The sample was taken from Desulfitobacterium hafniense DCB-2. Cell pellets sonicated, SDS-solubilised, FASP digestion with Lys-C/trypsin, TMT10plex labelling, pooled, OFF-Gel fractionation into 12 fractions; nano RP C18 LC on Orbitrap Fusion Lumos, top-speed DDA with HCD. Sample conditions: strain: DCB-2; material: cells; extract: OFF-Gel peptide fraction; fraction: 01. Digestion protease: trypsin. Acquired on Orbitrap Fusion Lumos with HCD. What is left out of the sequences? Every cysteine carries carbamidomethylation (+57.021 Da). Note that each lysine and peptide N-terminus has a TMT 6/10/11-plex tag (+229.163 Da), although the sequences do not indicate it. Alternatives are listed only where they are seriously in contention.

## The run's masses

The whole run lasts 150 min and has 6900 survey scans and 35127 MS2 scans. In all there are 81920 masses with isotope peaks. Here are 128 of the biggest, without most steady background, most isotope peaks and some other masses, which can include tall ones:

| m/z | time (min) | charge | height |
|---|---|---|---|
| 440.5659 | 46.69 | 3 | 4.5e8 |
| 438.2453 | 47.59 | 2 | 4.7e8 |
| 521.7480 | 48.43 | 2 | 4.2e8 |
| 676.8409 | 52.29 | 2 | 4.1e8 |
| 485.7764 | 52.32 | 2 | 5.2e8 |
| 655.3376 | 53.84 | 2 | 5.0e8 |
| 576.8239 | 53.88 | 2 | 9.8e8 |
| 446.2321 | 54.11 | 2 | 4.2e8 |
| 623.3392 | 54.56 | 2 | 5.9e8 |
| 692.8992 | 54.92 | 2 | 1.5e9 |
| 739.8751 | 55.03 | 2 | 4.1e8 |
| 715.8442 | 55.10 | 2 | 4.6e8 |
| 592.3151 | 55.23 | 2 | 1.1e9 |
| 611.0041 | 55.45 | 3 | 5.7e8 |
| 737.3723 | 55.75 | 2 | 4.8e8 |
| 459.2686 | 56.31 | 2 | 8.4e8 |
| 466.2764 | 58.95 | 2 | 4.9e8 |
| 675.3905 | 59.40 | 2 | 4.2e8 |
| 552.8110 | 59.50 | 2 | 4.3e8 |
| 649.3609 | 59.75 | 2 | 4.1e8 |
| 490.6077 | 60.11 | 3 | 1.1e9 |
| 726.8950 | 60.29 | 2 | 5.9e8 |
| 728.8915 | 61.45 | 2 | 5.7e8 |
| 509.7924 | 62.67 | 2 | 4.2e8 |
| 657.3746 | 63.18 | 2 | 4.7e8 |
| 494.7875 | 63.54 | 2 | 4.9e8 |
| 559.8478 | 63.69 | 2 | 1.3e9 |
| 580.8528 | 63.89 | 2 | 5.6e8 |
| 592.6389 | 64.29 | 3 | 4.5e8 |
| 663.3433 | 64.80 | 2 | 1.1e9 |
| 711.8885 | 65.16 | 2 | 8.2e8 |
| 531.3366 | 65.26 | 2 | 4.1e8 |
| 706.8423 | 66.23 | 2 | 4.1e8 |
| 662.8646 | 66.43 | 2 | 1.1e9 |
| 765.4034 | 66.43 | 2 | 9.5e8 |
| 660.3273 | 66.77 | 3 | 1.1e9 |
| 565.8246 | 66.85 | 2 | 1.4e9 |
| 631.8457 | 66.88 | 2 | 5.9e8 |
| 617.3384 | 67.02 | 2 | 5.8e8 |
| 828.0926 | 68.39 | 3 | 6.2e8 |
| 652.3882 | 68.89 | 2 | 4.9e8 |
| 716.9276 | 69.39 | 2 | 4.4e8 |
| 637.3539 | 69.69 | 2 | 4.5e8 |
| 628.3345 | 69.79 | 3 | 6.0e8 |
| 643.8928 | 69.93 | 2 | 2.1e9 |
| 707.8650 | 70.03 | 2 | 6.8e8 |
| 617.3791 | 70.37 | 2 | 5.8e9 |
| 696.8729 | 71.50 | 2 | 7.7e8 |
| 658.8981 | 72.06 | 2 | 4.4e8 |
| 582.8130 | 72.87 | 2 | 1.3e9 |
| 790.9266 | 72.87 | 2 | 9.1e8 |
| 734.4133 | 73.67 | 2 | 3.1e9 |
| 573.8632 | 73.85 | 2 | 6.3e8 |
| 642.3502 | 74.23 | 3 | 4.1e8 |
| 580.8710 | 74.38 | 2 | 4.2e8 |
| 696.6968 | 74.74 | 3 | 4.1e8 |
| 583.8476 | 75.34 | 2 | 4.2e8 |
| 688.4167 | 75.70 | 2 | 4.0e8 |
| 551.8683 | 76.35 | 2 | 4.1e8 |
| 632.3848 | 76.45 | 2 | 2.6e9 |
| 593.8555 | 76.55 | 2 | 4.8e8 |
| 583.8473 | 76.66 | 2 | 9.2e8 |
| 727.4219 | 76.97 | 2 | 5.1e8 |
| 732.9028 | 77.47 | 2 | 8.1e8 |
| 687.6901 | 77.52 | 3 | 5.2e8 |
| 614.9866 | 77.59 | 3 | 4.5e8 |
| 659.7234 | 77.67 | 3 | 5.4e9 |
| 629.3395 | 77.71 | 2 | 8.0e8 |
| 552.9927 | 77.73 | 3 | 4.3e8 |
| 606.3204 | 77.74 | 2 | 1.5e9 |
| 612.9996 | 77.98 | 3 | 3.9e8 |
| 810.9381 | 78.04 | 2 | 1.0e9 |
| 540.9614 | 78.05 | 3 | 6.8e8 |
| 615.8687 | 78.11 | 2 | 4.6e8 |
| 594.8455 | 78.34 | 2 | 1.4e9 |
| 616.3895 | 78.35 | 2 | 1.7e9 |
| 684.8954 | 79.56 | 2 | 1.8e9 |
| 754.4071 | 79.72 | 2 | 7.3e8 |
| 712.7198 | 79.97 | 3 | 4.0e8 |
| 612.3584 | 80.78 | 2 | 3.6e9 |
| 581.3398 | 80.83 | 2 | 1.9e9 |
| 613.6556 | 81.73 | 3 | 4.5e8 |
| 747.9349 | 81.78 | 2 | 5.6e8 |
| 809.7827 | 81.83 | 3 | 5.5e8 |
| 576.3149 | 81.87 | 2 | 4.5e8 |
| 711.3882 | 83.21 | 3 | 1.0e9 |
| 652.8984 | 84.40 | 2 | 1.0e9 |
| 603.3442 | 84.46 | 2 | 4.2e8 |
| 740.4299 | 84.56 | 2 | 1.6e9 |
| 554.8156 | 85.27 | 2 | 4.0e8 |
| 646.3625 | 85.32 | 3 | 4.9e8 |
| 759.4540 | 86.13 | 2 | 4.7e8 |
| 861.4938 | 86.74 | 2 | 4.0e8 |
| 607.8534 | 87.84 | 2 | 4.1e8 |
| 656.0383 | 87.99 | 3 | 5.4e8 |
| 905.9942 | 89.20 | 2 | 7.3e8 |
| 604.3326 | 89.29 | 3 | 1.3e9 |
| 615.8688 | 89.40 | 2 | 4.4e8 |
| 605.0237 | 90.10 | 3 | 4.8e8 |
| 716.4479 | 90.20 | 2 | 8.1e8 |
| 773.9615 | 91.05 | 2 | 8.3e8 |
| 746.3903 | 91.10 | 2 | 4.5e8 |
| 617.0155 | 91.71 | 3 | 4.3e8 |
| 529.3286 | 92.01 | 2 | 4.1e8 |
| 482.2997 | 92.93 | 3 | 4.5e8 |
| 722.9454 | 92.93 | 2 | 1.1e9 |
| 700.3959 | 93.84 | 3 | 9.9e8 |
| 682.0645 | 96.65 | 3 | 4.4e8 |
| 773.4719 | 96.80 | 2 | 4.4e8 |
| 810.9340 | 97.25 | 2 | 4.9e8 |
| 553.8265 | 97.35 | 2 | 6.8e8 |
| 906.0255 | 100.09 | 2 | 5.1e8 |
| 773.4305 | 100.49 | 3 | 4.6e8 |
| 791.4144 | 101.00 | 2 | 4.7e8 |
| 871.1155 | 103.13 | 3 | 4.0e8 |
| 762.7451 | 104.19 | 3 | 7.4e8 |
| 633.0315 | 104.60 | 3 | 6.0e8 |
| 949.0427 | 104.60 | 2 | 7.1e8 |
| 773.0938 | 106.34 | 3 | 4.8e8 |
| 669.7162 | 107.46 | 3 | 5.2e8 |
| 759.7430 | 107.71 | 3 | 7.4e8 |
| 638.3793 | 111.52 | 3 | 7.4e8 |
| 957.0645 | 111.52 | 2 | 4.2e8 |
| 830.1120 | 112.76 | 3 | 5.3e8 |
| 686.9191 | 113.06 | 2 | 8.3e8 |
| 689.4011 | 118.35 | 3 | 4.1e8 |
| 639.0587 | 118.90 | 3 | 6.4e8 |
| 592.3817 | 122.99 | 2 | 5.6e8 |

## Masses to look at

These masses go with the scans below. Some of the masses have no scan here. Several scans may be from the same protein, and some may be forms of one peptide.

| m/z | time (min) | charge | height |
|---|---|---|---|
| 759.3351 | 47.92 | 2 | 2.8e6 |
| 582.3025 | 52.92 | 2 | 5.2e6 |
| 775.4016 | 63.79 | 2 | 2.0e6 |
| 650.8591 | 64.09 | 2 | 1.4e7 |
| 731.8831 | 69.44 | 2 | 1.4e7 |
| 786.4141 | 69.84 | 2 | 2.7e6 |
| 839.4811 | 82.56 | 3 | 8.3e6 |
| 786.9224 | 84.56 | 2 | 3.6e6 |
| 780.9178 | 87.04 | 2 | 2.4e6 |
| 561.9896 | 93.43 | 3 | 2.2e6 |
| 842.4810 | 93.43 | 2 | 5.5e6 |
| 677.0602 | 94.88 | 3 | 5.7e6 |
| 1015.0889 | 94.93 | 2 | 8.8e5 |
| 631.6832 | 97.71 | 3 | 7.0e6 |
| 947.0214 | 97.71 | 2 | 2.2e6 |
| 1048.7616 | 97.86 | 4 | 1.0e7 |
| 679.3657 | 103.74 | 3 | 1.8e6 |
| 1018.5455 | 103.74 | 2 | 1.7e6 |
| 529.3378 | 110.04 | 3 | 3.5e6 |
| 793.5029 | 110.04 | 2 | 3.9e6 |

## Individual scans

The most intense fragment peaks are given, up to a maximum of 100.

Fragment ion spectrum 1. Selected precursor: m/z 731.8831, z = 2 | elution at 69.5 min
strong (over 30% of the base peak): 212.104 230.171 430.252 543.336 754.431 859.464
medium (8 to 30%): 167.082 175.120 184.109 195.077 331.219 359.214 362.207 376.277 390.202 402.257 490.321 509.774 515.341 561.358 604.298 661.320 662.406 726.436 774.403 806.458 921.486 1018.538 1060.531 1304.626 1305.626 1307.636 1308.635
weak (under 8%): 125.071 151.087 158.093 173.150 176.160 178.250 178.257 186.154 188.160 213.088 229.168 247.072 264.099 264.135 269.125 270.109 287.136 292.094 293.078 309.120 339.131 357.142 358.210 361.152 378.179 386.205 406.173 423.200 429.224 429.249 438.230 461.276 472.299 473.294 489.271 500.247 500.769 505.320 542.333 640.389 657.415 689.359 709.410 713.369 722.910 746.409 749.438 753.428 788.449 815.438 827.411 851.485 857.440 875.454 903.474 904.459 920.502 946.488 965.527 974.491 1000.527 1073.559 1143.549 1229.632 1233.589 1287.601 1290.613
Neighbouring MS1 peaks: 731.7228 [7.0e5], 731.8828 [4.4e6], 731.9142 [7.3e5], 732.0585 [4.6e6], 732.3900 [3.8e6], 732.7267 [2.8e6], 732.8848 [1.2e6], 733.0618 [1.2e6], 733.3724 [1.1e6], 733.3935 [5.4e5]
Peak labels:
y1 +R	175.120
y6	689.359
y8 +GI	859.464
y9 +D	974.491
y10 +V	1073.559
b1 +C	390.202
b2 +V	489.271
b3 +D	604.298
b4 +G	661.320
b5 +I	774.403
b6 +T	875.454
b7 +A	946.488
b8 +N	1060.531
y1-17	158.093
y2-17	287.136
y3-17	386.205
y4-17	500.247
b6-18	857.440
a1	362.207
a2	461.276
a5	746.409
whole tag	230.171
Ranking:
1. CVDGITANVER | 99%

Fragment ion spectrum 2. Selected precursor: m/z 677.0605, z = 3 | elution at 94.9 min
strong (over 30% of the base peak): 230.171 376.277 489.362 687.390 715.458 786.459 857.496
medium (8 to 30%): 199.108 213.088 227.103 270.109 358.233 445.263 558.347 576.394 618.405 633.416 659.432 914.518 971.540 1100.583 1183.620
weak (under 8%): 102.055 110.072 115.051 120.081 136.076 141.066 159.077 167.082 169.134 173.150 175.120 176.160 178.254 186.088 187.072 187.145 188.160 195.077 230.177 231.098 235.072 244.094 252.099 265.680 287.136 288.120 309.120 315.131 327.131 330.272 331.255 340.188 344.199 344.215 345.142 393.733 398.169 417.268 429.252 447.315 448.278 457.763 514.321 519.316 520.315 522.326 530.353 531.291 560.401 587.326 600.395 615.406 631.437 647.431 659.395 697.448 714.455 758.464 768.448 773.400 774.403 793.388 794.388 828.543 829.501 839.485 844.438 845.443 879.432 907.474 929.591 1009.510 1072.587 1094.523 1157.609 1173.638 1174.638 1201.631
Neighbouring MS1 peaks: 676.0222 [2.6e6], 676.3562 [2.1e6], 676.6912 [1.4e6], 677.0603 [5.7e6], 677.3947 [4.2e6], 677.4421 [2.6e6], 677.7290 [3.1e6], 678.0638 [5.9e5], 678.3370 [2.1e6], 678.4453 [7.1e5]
Peak labels:
y1 +K	376.277
y2 +L	489.362
y3 +E	618.405
y4 +P	715.458
y4^2	358.233
y5 +I	828.543
y6 +T	929.591
b1 +N	344.215
b2 +T	445.263
b3 +L	558.347
b4 +E	687.390
b5 +V	786.459
b6 +A	857.496
b7 +G	914.518
b8 +G	971.540
b9 +E	1100.583
b10 +T	1201.631
y3-18	600.395
y4-18	697.448
b5-18	768.448
b6-18	839.485
b10-18	1183.620
a2	417.268
a3	530.353
a4	659.395
a5	758.464
a6	829.501
a9	1072.587
a10	1173.638
internal-GG	115.051
internal-GE-28	159.077
internal-AGG	186.088
internal-GE	187.072
internal-PE-28	199.108
internal-ET-18	213.088
internal-PE	227.103
internal-ET	231.098
internal-GGE	244.094
internal-GET-18	270.109
internal-GET	288.120
internal-AGGE	315.131
internal-IPE	340.188
internal-GGET	345.142
imm E	102.055
whole tag	230.171
a10 isotope	1174.638
Ranking:
1. NTLEVAGGETIPELK | 99%
Apparently also in the isolation window: IEDYESAGFTQIAK [z=3] - y2 447.315, y3 560.401, b3 587.326, b5 879.432, b8 1094.523

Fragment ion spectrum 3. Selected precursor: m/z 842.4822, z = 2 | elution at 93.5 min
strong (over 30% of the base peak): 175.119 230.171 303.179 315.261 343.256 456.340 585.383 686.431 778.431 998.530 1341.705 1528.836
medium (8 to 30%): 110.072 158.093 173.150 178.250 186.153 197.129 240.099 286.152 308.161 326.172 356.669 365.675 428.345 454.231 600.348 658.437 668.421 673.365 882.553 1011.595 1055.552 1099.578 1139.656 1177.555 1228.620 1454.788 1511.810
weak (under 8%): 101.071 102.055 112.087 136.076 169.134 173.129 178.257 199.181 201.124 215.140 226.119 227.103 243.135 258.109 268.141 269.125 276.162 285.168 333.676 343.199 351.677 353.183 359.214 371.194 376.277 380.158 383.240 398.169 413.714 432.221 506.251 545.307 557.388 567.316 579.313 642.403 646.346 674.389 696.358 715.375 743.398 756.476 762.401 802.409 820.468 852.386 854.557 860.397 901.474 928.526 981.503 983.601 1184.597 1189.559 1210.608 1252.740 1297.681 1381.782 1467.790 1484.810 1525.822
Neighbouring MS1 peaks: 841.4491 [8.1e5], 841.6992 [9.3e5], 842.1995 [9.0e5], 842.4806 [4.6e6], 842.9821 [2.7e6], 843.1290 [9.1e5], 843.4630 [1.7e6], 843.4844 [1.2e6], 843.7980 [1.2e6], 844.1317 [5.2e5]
Peak labels:
y1 +R	175.119
y2 +Q	303.179
y3 +E	432.221
y4 +L	545.307
y5 +Q	673.365
y6 +E	802.409
y7 +V	901.474
y8 +P	998.530
y9 +T	1099.578
y10 +E	1228.620
y11 +I	1341.705
b1 +L	343.256
b2 +I	456.340
b3 +E	585.383
b4 +T	686.431
b6 +PV	882.553
b7 +E	1011.595
b8 +Q	1139.656
b9 +L	1252.740
b10 +E	1381.782
y1-17	158.093
y2-18	285.168
y2-17	286.152
y8-17	981.503
y10-18	1210.608
b4-18	668.421
a1	315.261
a2	428.345
a3	557.388
a4	658.437
a6	854.557
a7	983.601
internal-PV-28	169.134
internal-PV	197.129
internal-IE-28	215.140
internal-EQ-18	240.099
internal-IE	243.135
internal-EQ	258.109
internal-PVE-18	308.161
internal-PVE	326.172
internal-EQL-18	353.183
internal-EQL	371.194
internal-PVEQ	454.231
internal-PVEQL	567.316
internal-PVEQLE	696.358
imm Q	101.071
imm E	102.055
imm R-17	112.087
whole tag	230.171
Ranking:
1. LIETPVEQLEQR | 99%

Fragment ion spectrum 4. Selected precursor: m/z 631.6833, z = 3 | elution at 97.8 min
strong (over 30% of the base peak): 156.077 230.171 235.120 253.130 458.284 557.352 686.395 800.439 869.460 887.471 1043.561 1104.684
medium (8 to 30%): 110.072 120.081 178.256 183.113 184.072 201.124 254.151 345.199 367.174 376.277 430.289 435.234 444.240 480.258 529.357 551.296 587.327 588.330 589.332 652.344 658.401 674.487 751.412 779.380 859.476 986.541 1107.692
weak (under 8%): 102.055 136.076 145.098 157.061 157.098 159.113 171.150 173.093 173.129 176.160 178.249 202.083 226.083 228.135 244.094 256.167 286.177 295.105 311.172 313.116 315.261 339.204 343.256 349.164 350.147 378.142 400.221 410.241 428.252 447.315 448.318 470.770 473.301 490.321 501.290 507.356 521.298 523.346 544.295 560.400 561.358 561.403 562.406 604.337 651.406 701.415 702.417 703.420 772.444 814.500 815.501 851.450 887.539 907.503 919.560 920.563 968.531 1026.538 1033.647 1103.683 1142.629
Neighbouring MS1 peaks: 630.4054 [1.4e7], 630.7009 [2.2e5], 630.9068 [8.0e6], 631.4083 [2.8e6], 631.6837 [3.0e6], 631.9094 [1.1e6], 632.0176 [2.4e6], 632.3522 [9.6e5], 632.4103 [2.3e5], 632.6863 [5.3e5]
Peak labels:
y1 +H	156.077
y2 +P	253.130
y3 +N	367.174
y4 +I	480.258
y5 +A	551.296
y6 +T	652.344
y7 +V	751.412
y9 +GV	907.503
b1 +D	345.199
b2 +L	458.284
b3 +V	557.352
b4 +E	686.395
b5 +N	800.439
b6 +S	887.471
b7 +V	986.541
b8 +G	1043.561
b9 +V	1142.629
y2-18	235.120
y3-18	349.164
y3-17	350.147
b6-18	869.460
b7-18	968.531
b8-17	1026.538
a2	430.289
a3	529.357
a4	658.401
a5	772.444
a6	859.476
internal-TA-28	145.098
internal-VG	157.098
internal-TA	173.093
internal-VT-28	173.129
internal-VT-18	183.113
internal-NS-18	184.072
internal-VT	201.124
internal-NS	202.083
internal-EN-18	226.083
internal-IN	228.135
internal-EN	244.094
internal-VGV	256.167
internal-TAI	286.177
internal-TAIN	400.221
imm E	102.055
imm H	110.072
whole tag	230.171
Ranking:
1. DLVENSVGVVTAINPH | 99%

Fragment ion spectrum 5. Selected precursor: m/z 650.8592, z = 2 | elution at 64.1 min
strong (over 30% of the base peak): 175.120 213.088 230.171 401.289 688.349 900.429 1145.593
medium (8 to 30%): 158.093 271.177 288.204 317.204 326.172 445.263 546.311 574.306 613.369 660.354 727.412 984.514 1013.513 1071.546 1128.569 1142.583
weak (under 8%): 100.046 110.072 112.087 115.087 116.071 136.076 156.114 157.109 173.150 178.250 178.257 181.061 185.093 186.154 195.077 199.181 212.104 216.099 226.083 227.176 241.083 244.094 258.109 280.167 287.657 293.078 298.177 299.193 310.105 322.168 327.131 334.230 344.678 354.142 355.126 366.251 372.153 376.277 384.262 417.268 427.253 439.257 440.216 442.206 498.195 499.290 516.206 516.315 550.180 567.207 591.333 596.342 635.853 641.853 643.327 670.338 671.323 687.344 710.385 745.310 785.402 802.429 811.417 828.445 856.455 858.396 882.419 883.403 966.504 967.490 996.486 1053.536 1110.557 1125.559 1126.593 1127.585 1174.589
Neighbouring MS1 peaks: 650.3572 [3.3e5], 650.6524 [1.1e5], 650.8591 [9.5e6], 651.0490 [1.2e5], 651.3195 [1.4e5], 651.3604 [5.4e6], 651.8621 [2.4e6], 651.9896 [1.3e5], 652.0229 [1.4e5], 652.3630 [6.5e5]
Peak labels:
y1 +R	175.120
y2 +L	288.204
y3 +I	401.289
y4 +D	516.315
y5 +P	613.369
y6 +N	727.412
y7 +E	856.455
y8 +Q	984.514
b1 +S	317.204
b2 +Q	445.263
b3 +E	574.306
b4 +N	688.349
b5 +P	785.402
b6 +D	900.429
b7 +I	1013.513
b8 +L	1126.593
y1-18	157.109
y1-17	158.093
y2-17	271.177
y3-17	384.262
y4-17	499.290
y5-17	596.342
y6-17	710.385
y8-18	966.504
y8-17	967.490
b2-18	427.253
b4-18	670.338
b4-17	671.323
b6-18	882.419
b6-17	883.403
b7-17	996.486
a2	417.268
a3	546.311
a4	660.354
parent-18^2	641.853
internal-PD-28	185.093
internal-IL-28	199.181
internal-NP	212.104
internal-PD	213.088
internal-EN-28	216.099
internal-EN-18	226.083
internal-IL	227.176
internal-EN	244.094
internal-QE	258.109
internal-PDI	326.172
internal-NPD	327.131
internal-QEN-18	354.142
internal-QEN	372.153
internal-PDIL	439.257
internal-NPDI	440.216
imm R-17	112.087
whole tag	230.171
Ranking:
1. SQENPDILR | 99%

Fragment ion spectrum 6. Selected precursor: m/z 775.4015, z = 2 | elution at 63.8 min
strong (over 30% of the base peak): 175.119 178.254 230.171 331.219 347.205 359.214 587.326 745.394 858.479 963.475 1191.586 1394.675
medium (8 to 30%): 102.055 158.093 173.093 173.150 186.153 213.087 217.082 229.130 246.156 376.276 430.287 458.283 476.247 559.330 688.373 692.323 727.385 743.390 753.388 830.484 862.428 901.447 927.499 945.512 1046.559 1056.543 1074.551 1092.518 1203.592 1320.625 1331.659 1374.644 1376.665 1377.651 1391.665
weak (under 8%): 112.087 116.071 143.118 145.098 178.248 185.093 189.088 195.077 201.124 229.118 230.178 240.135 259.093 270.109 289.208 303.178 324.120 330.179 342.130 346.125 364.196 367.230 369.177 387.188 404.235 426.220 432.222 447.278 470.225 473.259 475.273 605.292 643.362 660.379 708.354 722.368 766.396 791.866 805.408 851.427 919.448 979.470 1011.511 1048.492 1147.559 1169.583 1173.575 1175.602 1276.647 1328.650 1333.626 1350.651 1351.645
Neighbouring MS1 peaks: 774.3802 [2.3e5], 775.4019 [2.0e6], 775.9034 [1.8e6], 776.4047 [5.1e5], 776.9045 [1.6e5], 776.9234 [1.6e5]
Peak labels:
y1 +R	175.119
y2 +A	246.156
y3 +T	347.205
y4 +E	476.247
y5 +E	605.292
y6 +S	692.323
y7 +L	805.408
y8 +G	862.428
y9 +T	963.475
y10 +E	1092.518
y11 +V	1191.586
b1 +E	359.214
b2 +V	458.283
b3 +E	587.326
b4 +T	688.373
b5 +G	745.394
b6 +L	858.479
b7 +S	945.512
b8 +E	1074.551
b9 +E	1203.592
y1-17	158.093
y2-17	229.130
y3-17	330.179
y11-18	1173.575
b5-18	727.385
b7-18	927.499
b8-18	1056.543
a1	331.219
a2	430.287
a3	559.330
a4	660.379
a6	830.484
a8	1046.559
a9	1175.602
parent-18^2	766.396
internal-TA-28	145.098
internal-TA	173.093
internal-SE-28	189.088
internal-LS	201.124
internal-SE	217.082
internal-VE	229.118
internal-EE	259.093
internal-SEE	346.125
internal-VETG	387.188
imm E	102.055
imm R-17	112.087
whole tag	230.171
Ranking:
1. EVETGLSEETAR | 99%

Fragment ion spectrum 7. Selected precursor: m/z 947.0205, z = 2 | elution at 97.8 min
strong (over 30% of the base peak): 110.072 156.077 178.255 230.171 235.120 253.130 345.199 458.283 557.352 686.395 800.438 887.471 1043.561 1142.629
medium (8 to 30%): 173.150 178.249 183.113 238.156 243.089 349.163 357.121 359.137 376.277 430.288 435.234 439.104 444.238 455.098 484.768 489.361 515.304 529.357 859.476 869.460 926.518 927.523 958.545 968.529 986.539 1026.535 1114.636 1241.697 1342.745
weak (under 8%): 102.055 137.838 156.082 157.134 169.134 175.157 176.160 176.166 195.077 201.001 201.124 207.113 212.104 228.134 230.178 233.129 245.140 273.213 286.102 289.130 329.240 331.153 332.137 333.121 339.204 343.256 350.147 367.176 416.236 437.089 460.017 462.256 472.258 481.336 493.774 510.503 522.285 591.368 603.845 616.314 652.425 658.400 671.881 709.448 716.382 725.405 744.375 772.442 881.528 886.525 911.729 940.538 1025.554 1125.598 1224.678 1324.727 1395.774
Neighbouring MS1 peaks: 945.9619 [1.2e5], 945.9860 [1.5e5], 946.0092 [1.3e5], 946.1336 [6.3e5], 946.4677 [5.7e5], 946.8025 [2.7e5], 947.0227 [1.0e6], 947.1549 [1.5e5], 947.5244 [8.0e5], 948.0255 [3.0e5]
The same neutral mass as scan 4, at another charge and at about the same time. Recurring here: that scan's b5, b6, b7, b8, b9, y1, y2 and y3.
Peak labels:
y1 +H	156.077
y2 +P	253.130
y3 +N	367.176
b1 +D	345.199
b2 +L	458.283
b3 +V	557.352
b4 +E	686.395
b5 +N	800.438
b6 +S	887.471
b7 +V	986.539
b8 +G	1043.561
b9 +V	1142.629
b10 +V	1241.697
b11 +T	1342.745
y2-18	235.120
y3-18	349.163
y3-17	350.147
b6-18	869.460
b7-18	968.529
b8-18	1025.554
b8-17	1026.535
b9-17	1125.598
b10-17	1224.678
b11-18	1324.727
b12-18	1395.774
a2	430.288
a3	529.357
a4	658.400
a5	772.442
a6	859.476
a7	958.545
a9	1114.636
internal-VT-18	183.113
internal-VT	201.124
internal-NP	212.104
internal-IN	228.134
imm E	102.055
imm H	110.072
whole tag	230.171
Ranking:
1. DLVENSVGVVTAINPH | 99%

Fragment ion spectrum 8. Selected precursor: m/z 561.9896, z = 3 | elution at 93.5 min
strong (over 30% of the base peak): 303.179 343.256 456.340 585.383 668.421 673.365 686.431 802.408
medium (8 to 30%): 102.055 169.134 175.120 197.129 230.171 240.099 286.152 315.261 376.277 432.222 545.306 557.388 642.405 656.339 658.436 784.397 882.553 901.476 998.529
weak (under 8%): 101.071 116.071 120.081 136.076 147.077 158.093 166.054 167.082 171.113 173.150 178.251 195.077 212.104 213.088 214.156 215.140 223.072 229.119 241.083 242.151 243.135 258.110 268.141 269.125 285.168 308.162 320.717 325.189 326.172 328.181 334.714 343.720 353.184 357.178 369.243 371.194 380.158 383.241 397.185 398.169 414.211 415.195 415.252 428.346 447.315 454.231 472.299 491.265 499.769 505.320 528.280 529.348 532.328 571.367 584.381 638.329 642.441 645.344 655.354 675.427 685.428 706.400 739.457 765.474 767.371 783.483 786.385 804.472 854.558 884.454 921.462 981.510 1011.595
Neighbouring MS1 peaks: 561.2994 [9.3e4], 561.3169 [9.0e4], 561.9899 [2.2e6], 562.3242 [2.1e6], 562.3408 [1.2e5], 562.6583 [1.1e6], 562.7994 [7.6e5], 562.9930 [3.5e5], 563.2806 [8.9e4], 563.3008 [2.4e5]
Same neutral mass as scan 3, at another charge and at about the same time. The peaks in common include scan 3's y1, y2, y3, y4, y5, y6, y7 and y8.
Peak labels:
y1 +R	175.120
y2 +Q	303.179
y3 +E	432.222
y4 +L	545.306
y5 +Q	673.365
y6 +E	802.408
y7 +V	901.476
y8 +P	998.529
y8^2	499.769
b1 +L	343.256
b2 +I	456.340
b3 +E	585.383
b4 +T	686.431
b5 +P	783.483
b6 +V	882.553
b7 +E	1011.595
y1-17	158.093
y2-18	285.168
y2-17	286.152
y3-18	414.211
y3-17	415.195
y4-17	528.280
y5-18	655.354
y5-17	656.339
y5-18^2	328.181
y6-18	784.397
y7-17	884.454
y8-17	981.510
b4-18	668.421
b5-18	765.474
a1	315.261
a2	428.346
a3	557.388
a4	658.436
a6	854.558
internal-PV-28	169.134
internal-PV	197.129
internal-QL-28	214.156
internal-IE-28	215.140
internal-VE	229.119
internal-EQ-18	240.099
internal-QL	242.151
internal-IE	243.135
internal-EQ	258.110
internal-PVE-18	308.162
internal-PVE	326.172
internal-EQL-18	353.184
internal-VEQ	357.178
internal-EQL	371.194
internal-PVEQ	454.231
imm Q	101.071
imm E	102.055
whole tag	230.171
Ranking:
1. LIETPVEQLEQR | 99%

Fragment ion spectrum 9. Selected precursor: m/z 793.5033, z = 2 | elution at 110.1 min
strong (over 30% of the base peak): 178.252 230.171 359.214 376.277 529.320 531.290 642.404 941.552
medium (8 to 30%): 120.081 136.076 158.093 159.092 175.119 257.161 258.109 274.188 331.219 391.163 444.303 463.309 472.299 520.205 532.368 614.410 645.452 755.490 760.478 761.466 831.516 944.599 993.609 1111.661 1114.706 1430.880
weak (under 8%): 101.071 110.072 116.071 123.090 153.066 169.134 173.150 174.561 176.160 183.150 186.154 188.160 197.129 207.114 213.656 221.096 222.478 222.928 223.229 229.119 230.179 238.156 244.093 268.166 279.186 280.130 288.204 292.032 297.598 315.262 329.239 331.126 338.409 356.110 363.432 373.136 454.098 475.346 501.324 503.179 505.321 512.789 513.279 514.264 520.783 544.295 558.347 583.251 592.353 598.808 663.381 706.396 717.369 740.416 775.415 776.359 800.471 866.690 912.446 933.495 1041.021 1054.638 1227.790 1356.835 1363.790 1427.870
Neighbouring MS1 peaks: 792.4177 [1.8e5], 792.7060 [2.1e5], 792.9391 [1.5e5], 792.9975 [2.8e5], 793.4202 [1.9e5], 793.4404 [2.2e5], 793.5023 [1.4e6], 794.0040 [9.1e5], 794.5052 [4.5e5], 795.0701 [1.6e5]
Peak labels:
y1 +K	376.277
y2 +V	475.346
y3 +G	532.368
y4 +L	645.452
y5 +D	760.478
y6 +A	831.516
y7 +I	944.599
y9 +GL	1114.706
y10 +I	1227.790
b1 +E	359.214
b2 +I	472.299
b3 +G	529.320
b4 +L	642.404
b5 +I	755.490
b7 +AD	941.552
b8 +L	1054.638
b9 +G	1111.661
a1	331.219
a2	444.303
a3	501.324
a4	614.410
whole tag	230.171
Ranking:
1. EIGLIADLGVK | 99%

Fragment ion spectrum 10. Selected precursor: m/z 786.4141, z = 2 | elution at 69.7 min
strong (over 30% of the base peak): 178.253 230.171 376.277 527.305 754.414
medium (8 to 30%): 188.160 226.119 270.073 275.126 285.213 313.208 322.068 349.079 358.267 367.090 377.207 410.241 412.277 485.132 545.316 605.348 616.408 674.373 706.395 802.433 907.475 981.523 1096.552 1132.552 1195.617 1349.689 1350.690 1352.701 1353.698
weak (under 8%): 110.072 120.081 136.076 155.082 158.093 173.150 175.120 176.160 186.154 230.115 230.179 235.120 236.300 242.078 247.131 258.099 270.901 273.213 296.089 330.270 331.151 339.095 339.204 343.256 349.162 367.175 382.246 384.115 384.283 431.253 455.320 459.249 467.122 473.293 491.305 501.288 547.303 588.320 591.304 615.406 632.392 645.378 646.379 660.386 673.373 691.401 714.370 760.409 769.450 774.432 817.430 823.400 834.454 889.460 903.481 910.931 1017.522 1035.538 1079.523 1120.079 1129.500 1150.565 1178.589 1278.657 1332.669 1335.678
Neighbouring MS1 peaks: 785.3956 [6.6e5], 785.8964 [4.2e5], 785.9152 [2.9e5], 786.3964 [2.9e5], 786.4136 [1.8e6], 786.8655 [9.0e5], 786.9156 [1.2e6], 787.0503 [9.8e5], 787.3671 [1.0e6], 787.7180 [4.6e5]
Peak labels:
y1 +K	376.277
y2 +D	491.305
y3 +N	605.348
y4 +T	706.395
y5 +Q	834.454
y6 +F	981.523
y7 +D	1096.552
y8 +V	1195.617
b1 +M(ox)	377.207
b3 +VD	591.304
y1-18	358.267
y2-18	473.293
y3-17	588.320
y5-17	817.430
y7-17	1079.523
y8-17	1178.589
b2-64	412.277
b3-64	527.305
b4-64	674.373
b5-64	802.433
b6-64	903.481
b7-64	1017.522
b8-64	1132.552
parent-64^2	754.414
imm F	120.081
whole tag	230.171
Ranking:
1. M(ox)VDFQTNDK | 99%

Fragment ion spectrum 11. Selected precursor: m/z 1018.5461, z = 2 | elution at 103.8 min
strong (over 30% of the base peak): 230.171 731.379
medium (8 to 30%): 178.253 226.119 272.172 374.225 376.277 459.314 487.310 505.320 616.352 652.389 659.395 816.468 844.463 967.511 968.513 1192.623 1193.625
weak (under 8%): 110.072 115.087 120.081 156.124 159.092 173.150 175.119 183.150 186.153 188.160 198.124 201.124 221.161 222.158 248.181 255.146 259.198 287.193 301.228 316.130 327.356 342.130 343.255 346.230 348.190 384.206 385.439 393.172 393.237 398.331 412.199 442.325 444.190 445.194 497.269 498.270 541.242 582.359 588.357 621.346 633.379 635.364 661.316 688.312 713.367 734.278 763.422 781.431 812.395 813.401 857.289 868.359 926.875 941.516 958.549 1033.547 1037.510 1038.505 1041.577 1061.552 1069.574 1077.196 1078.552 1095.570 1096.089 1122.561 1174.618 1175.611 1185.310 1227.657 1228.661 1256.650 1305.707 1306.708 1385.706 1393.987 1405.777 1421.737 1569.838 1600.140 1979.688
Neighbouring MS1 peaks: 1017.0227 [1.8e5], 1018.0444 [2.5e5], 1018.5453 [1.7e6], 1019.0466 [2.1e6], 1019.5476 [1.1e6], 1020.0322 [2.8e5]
Peak labels:
y1 +K	376.277
y2 +E	505.320
y3 +F	652.389
y4 +E	781.431
y5 +W	967.511
y6 +Q	1095.570
y7 +P	1192.623
y8 +L	1305.707
b1 +G	287.193
b2 +S	374.225
b3 +L	487.310
b4 +E	616.352
b5 +D	731.379
b6 +L	844.463
b7 +P	941.516
b8 +Q	1069.574
y3-17	635.364
y4-18	763.422
y6-17	1078.552
y7-18	1174.618
b5-18	713.367
a1	259.198
a2	346.230
a3	459.314
a4	588.357
a6	816.468
a8	1041.577
internal-PQ-28	198.124
internal-SL	201.124
internal-PQ	226.119
internal-WE	316.130
internal-PQW	412.199
internal-QWE	444.190
internal-SLED	445.194
internal-PQWE	541.242
internal-PQWEF	688.312
imm F	120.081
imm W	159.092
whole tag	230.171
y5 isotope	968.513
y7-18 isotope	1175.611
y8 isotope	1306.708
Ranking:
1. GSLEDLPQWEFEK | 99%

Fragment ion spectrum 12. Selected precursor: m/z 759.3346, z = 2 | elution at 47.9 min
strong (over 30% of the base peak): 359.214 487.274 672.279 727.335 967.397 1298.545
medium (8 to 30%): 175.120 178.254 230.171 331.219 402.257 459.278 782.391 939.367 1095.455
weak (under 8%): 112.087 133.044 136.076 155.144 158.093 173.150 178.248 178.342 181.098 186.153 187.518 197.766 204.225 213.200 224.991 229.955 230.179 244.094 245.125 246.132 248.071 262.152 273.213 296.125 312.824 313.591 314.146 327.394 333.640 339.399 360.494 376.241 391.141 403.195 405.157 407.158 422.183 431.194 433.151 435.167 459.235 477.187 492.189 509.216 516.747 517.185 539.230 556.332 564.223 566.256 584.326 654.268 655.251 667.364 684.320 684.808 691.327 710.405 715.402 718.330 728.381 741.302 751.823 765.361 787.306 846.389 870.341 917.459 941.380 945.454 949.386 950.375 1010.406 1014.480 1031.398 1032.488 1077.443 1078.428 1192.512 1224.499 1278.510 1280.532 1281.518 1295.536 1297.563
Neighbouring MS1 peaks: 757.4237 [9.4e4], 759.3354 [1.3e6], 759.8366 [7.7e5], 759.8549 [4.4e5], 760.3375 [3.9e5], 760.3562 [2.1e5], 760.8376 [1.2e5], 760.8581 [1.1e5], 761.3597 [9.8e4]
Peak labels:
y1 +R	175.120
y2 +S	262.152
y3 +C	422.183
y4 +S	509.216
y5 +Y	672.279
y6 +D	787.306
y8 +PM(ox)	1031.398
b1 +E	359.214
b2 +Q	487.274
b3 +P	584.326
b5 +M(ox)D	846.389
y1-17	158.093
y2-17	245.125
y3-17	405.157
y4-17	492.189
y5-18	654.268
y5-17	655.251
y7-64	870.341
y8-64	967.397
y9-64	1095.455
b4-64	667.364
b5-64	782.391
b6-64	945.454
b7-64	1032.488
b8-64	1192.512
a1	331.219
a2	459.278
a3	556.332
parent-64^2	727.335
imm R-17	112.087
imm C(cam)	133.044
imm Y	136.076
whole tag	230.171
Ranking:
1. EQPM(ox)DYSCSR | 99%

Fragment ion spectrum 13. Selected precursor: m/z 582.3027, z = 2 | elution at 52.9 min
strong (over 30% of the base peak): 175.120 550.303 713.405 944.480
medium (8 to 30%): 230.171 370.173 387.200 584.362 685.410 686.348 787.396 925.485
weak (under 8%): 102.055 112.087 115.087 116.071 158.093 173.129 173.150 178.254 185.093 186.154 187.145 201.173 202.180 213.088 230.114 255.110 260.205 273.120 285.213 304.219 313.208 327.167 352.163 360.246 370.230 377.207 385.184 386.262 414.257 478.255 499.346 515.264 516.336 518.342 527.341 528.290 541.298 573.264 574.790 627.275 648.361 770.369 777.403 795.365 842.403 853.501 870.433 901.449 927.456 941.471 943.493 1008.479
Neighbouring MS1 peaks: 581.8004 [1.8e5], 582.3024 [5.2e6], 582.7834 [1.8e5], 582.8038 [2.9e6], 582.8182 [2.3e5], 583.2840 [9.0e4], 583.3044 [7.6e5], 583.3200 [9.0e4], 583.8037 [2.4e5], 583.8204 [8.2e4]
Peak labels:
y1 +R	175.120
y3 +PD	387.200
y5 +GE	573.264
y6 +L	686.348
y7 +T	787.396
b1 +M(ox)	377.207
b2 +T	478.255
b4 +LG	648.361
b5 +E	777.403
y1-17	158.093
y2-17	273.120
y3-17	370.173
y7-17	770.369
b2-64	414.257
b3-64	527.341
b4-64	584.362
b5-64	713.405
b7-64	925.485
parent-64^2	550.303
imm E	102.055
imm R-17	112.087
whole tag	230.171
Ranking:
1. M(ox)TLGEPDR | 99%

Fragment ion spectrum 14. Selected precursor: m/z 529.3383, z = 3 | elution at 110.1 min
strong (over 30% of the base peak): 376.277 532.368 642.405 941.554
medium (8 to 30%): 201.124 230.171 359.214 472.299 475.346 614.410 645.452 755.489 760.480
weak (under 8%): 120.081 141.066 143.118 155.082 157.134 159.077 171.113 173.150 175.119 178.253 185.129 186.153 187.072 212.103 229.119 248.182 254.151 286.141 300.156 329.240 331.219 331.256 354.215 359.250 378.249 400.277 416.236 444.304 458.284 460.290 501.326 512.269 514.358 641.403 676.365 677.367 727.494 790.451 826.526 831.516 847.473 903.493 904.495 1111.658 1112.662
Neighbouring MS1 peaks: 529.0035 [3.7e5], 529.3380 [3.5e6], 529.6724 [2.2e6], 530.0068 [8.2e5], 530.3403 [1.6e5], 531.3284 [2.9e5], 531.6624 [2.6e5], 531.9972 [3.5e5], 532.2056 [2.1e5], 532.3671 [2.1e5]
The same neutral mass as scan 9, at another charge and at about the same time. Recurring here: that scan's b7, b9, y1, y2, y3, y4, y5 and y6.
Peak labels:
y1 +K	376.277
y2 +V	475.346
y3 +G	532.368
y4 +L	645.452
y5 +D	760.480
y6 +A	831.516
b1 +E	359.214
b2 +I	472.299
b4 +GL	642.405
b5 +I	755.489
b6 +A	826.526
b7 +D	941.554
b9 +LG	1111.658
y1-17	359.250
y3-18	514.358
a1	331.219
a2	444.304
a3	501.326
a4	614.410
a5	727.494
internal-IG-28	143.118
internal-IA-28	157.134
internal-AD-28	159.077
internal-IG	171.113
internal-IA	185.129
internal-AD	187.072
internal-DL-28	201.124
internal-DL	229.119
internal-DLG	286.141
internal-IAD	300.156
whole tag	230.171
Ranking:
1. EIGLIADLGVK | 99%

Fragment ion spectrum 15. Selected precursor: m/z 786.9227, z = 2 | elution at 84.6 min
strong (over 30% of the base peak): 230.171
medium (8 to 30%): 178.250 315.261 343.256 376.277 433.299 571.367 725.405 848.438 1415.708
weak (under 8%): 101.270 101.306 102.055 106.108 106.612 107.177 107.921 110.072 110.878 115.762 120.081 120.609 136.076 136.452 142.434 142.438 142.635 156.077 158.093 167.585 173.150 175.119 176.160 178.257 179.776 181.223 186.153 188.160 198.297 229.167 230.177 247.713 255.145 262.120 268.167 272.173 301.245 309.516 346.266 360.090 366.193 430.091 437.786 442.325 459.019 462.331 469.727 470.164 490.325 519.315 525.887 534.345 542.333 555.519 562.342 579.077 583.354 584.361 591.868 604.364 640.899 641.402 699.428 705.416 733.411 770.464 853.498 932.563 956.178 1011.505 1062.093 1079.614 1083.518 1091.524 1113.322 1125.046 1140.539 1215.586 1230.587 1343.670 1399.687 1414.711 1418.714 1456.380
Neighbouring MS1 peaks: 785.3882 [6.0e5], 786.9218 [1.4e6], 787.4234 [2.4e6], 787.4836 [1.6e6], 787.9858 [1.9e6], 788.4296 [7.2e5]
Peak labels:
y1 +K	376.277
y2 +G	433.299
y3 +E	562.342
y4 +Y	725.405
y7 +NED	1083.518
y8 +F	1230.587
b1 +L	343.256
b2 +F	490.325
b3 +N	604.364
b4 +E	733.411
b5 +D	848.438
b6 +Y	1011.505
b7 +E	1140.539
a1	315.261
a2	462.331
a4	705.416
imm E	102.055
imm F	120.081
imm Y	136.076
whole tag	230.171
Ranking:
1. LFNEDYEGK | 99%

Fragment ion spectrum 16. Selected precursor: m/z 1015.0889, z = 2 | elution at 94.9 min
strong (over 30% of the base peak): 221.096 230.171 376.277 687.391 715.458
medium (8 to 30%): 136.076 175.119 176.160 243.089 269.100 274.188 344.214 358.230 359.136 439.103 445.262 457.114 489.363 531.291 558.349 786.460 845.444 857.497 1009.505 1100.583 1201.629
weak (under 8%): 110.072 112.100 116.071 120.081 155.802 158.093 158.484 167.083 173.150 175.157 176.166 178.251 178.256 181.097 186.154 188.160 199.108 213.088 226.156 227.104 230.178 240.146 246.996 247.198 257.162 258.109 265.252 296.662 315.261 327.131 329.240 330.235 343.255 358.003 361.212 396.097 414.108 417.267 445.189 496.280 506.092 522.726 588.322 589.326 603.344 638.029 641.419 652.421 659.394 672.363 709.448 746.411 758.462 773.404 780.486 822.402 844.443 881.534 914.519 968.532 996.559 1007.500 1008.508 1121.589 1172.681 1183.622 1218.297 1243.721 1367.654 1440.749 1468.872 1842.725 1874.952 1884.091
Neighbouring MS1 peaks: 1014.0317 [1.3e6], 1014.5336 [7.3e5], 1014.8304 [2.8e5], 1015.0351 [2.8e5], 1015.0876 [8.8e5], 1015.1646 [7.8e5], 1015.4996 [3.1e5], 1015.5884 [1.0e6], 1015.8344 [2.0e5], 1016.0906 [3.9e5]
Same neutral mass as scan 2, in a different charge state and at about the same time. Recurring here: scan 2's b5, b6, b7, b9, b10, y1, y2 and y4.
Peak labels:
y1 +K	376.277
y2 +L	489.363
y4 +PE	715.458
y9	1172.681
y10 +A	1243.721
b1 +N	344.214
b2 +T	445.262
b3 +L	558.349
b4 +E	687.391
b5 +V	786.460
b6 +A	857.497
b7 +G	914.519
b9 +GE	1100.583
b10 +T	1201.629
b10-18	1183.622
a2	417.267
a4	659.394
a5	758.462
whole tag	230.171
Ranking:
1. NTLEVAGGETIPELK | 99%

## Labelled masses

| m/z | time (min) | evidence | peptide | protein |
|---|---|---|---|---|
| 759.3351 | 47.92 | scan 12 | EQPM(ox)DYSCSR | Hydrogenase, Fe-only (B8FRF9) |
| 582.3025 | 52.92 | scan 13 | M(ox)TLGEPDR | Hydrogenase, Fe-only (B8FRF9) |
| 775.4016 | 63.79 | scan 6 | EVETGLSEETAR | Hydrogenase, Fe-only (B8FRF9) |
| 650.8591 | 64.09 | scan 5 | SQENPDILR | Hydrogenase, Fe-only (B8FRF9) |
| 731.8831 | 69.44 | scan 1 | CVDGITANVER | Aspartate ammonia-lyase (B8FVF8) |
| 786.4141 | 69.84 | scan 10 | M(ox)VDFQTNDK | CoA-substrate-specific enzyme activase (B8FVK1) |
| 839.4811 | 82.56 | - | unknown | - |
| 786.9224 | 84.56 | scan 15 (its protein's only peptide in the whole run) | LFNEDYEGK | Transposase IS4 family protein (B8G0N5) (rests on one peptide) |
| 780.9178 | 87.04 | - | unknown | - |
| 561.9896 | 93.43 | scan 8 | LIETPVEQLEQR | Hydrogenase, Fe-only (B8FRF9) |
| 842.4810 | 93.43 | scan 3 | LIETPVEQLEQR | Hydrogenase, Fe-only (B8FRF9) |
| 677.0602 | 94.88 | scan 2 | NTLEVAGGETIPELK | CoA-substrate-specific enzyme activase (B8FVK1) |
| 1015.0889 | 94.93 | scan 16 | NTLEVAGGETIPELK | CoA-substrate-specific enzyme activase (B8FVK1) |
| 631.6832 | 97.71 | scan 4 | DLVENSVGVVTAINPH | Aspartate ammonia-lyase (B8FVF8) |
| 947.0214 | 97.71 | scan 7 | DLVENSVGVVTAINPH | Aspartate ammonia-lyase (B8FVF8) |
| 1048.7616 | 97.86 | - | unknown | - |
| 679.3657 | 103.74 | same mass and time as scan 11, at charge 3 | GSLEDLPQWEFEK | Hydrogenase, Fe-only (B8FRF9) |
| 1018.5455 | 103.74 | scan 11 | GSLEDLPQWEFEK | Hydrogenase, Fe-only (B8FRF9) |
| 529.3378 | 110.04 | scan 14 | EIGLIADLGVK | Hydrogenase, Fe-only (B8FRF9) |
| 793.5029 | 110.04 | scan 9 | EIGLIADLGVK | Hydrogenase, Fe-only (B8FRF9) |

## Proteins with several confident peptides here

- Scans 1, 4 and 7: 2 peptides of Aspartate ammonia-lyase (Dhaf_4355, B8FVF8). These scans cover residues 383-393 and 396-411 of its 474 residues.
- Scans 2, 10 and 16: 2 peptides of CoA-substrate-specific enzyme activase (Dhaf_4398, B8FVK1). These scans cover residues 76-90 and 125-133 of its 266 residues.
- Scans 3, 5, 6, 8, 9, 11, 12, 13 and 14: 7 peptides of Hydrogenase, Fe-only (Dhaf_2037, B8FRF9). These scans cover residues 258-268, 410-417, 517-539, 562-573, 1020-1028 and 1132-1143 of its 1150 residues.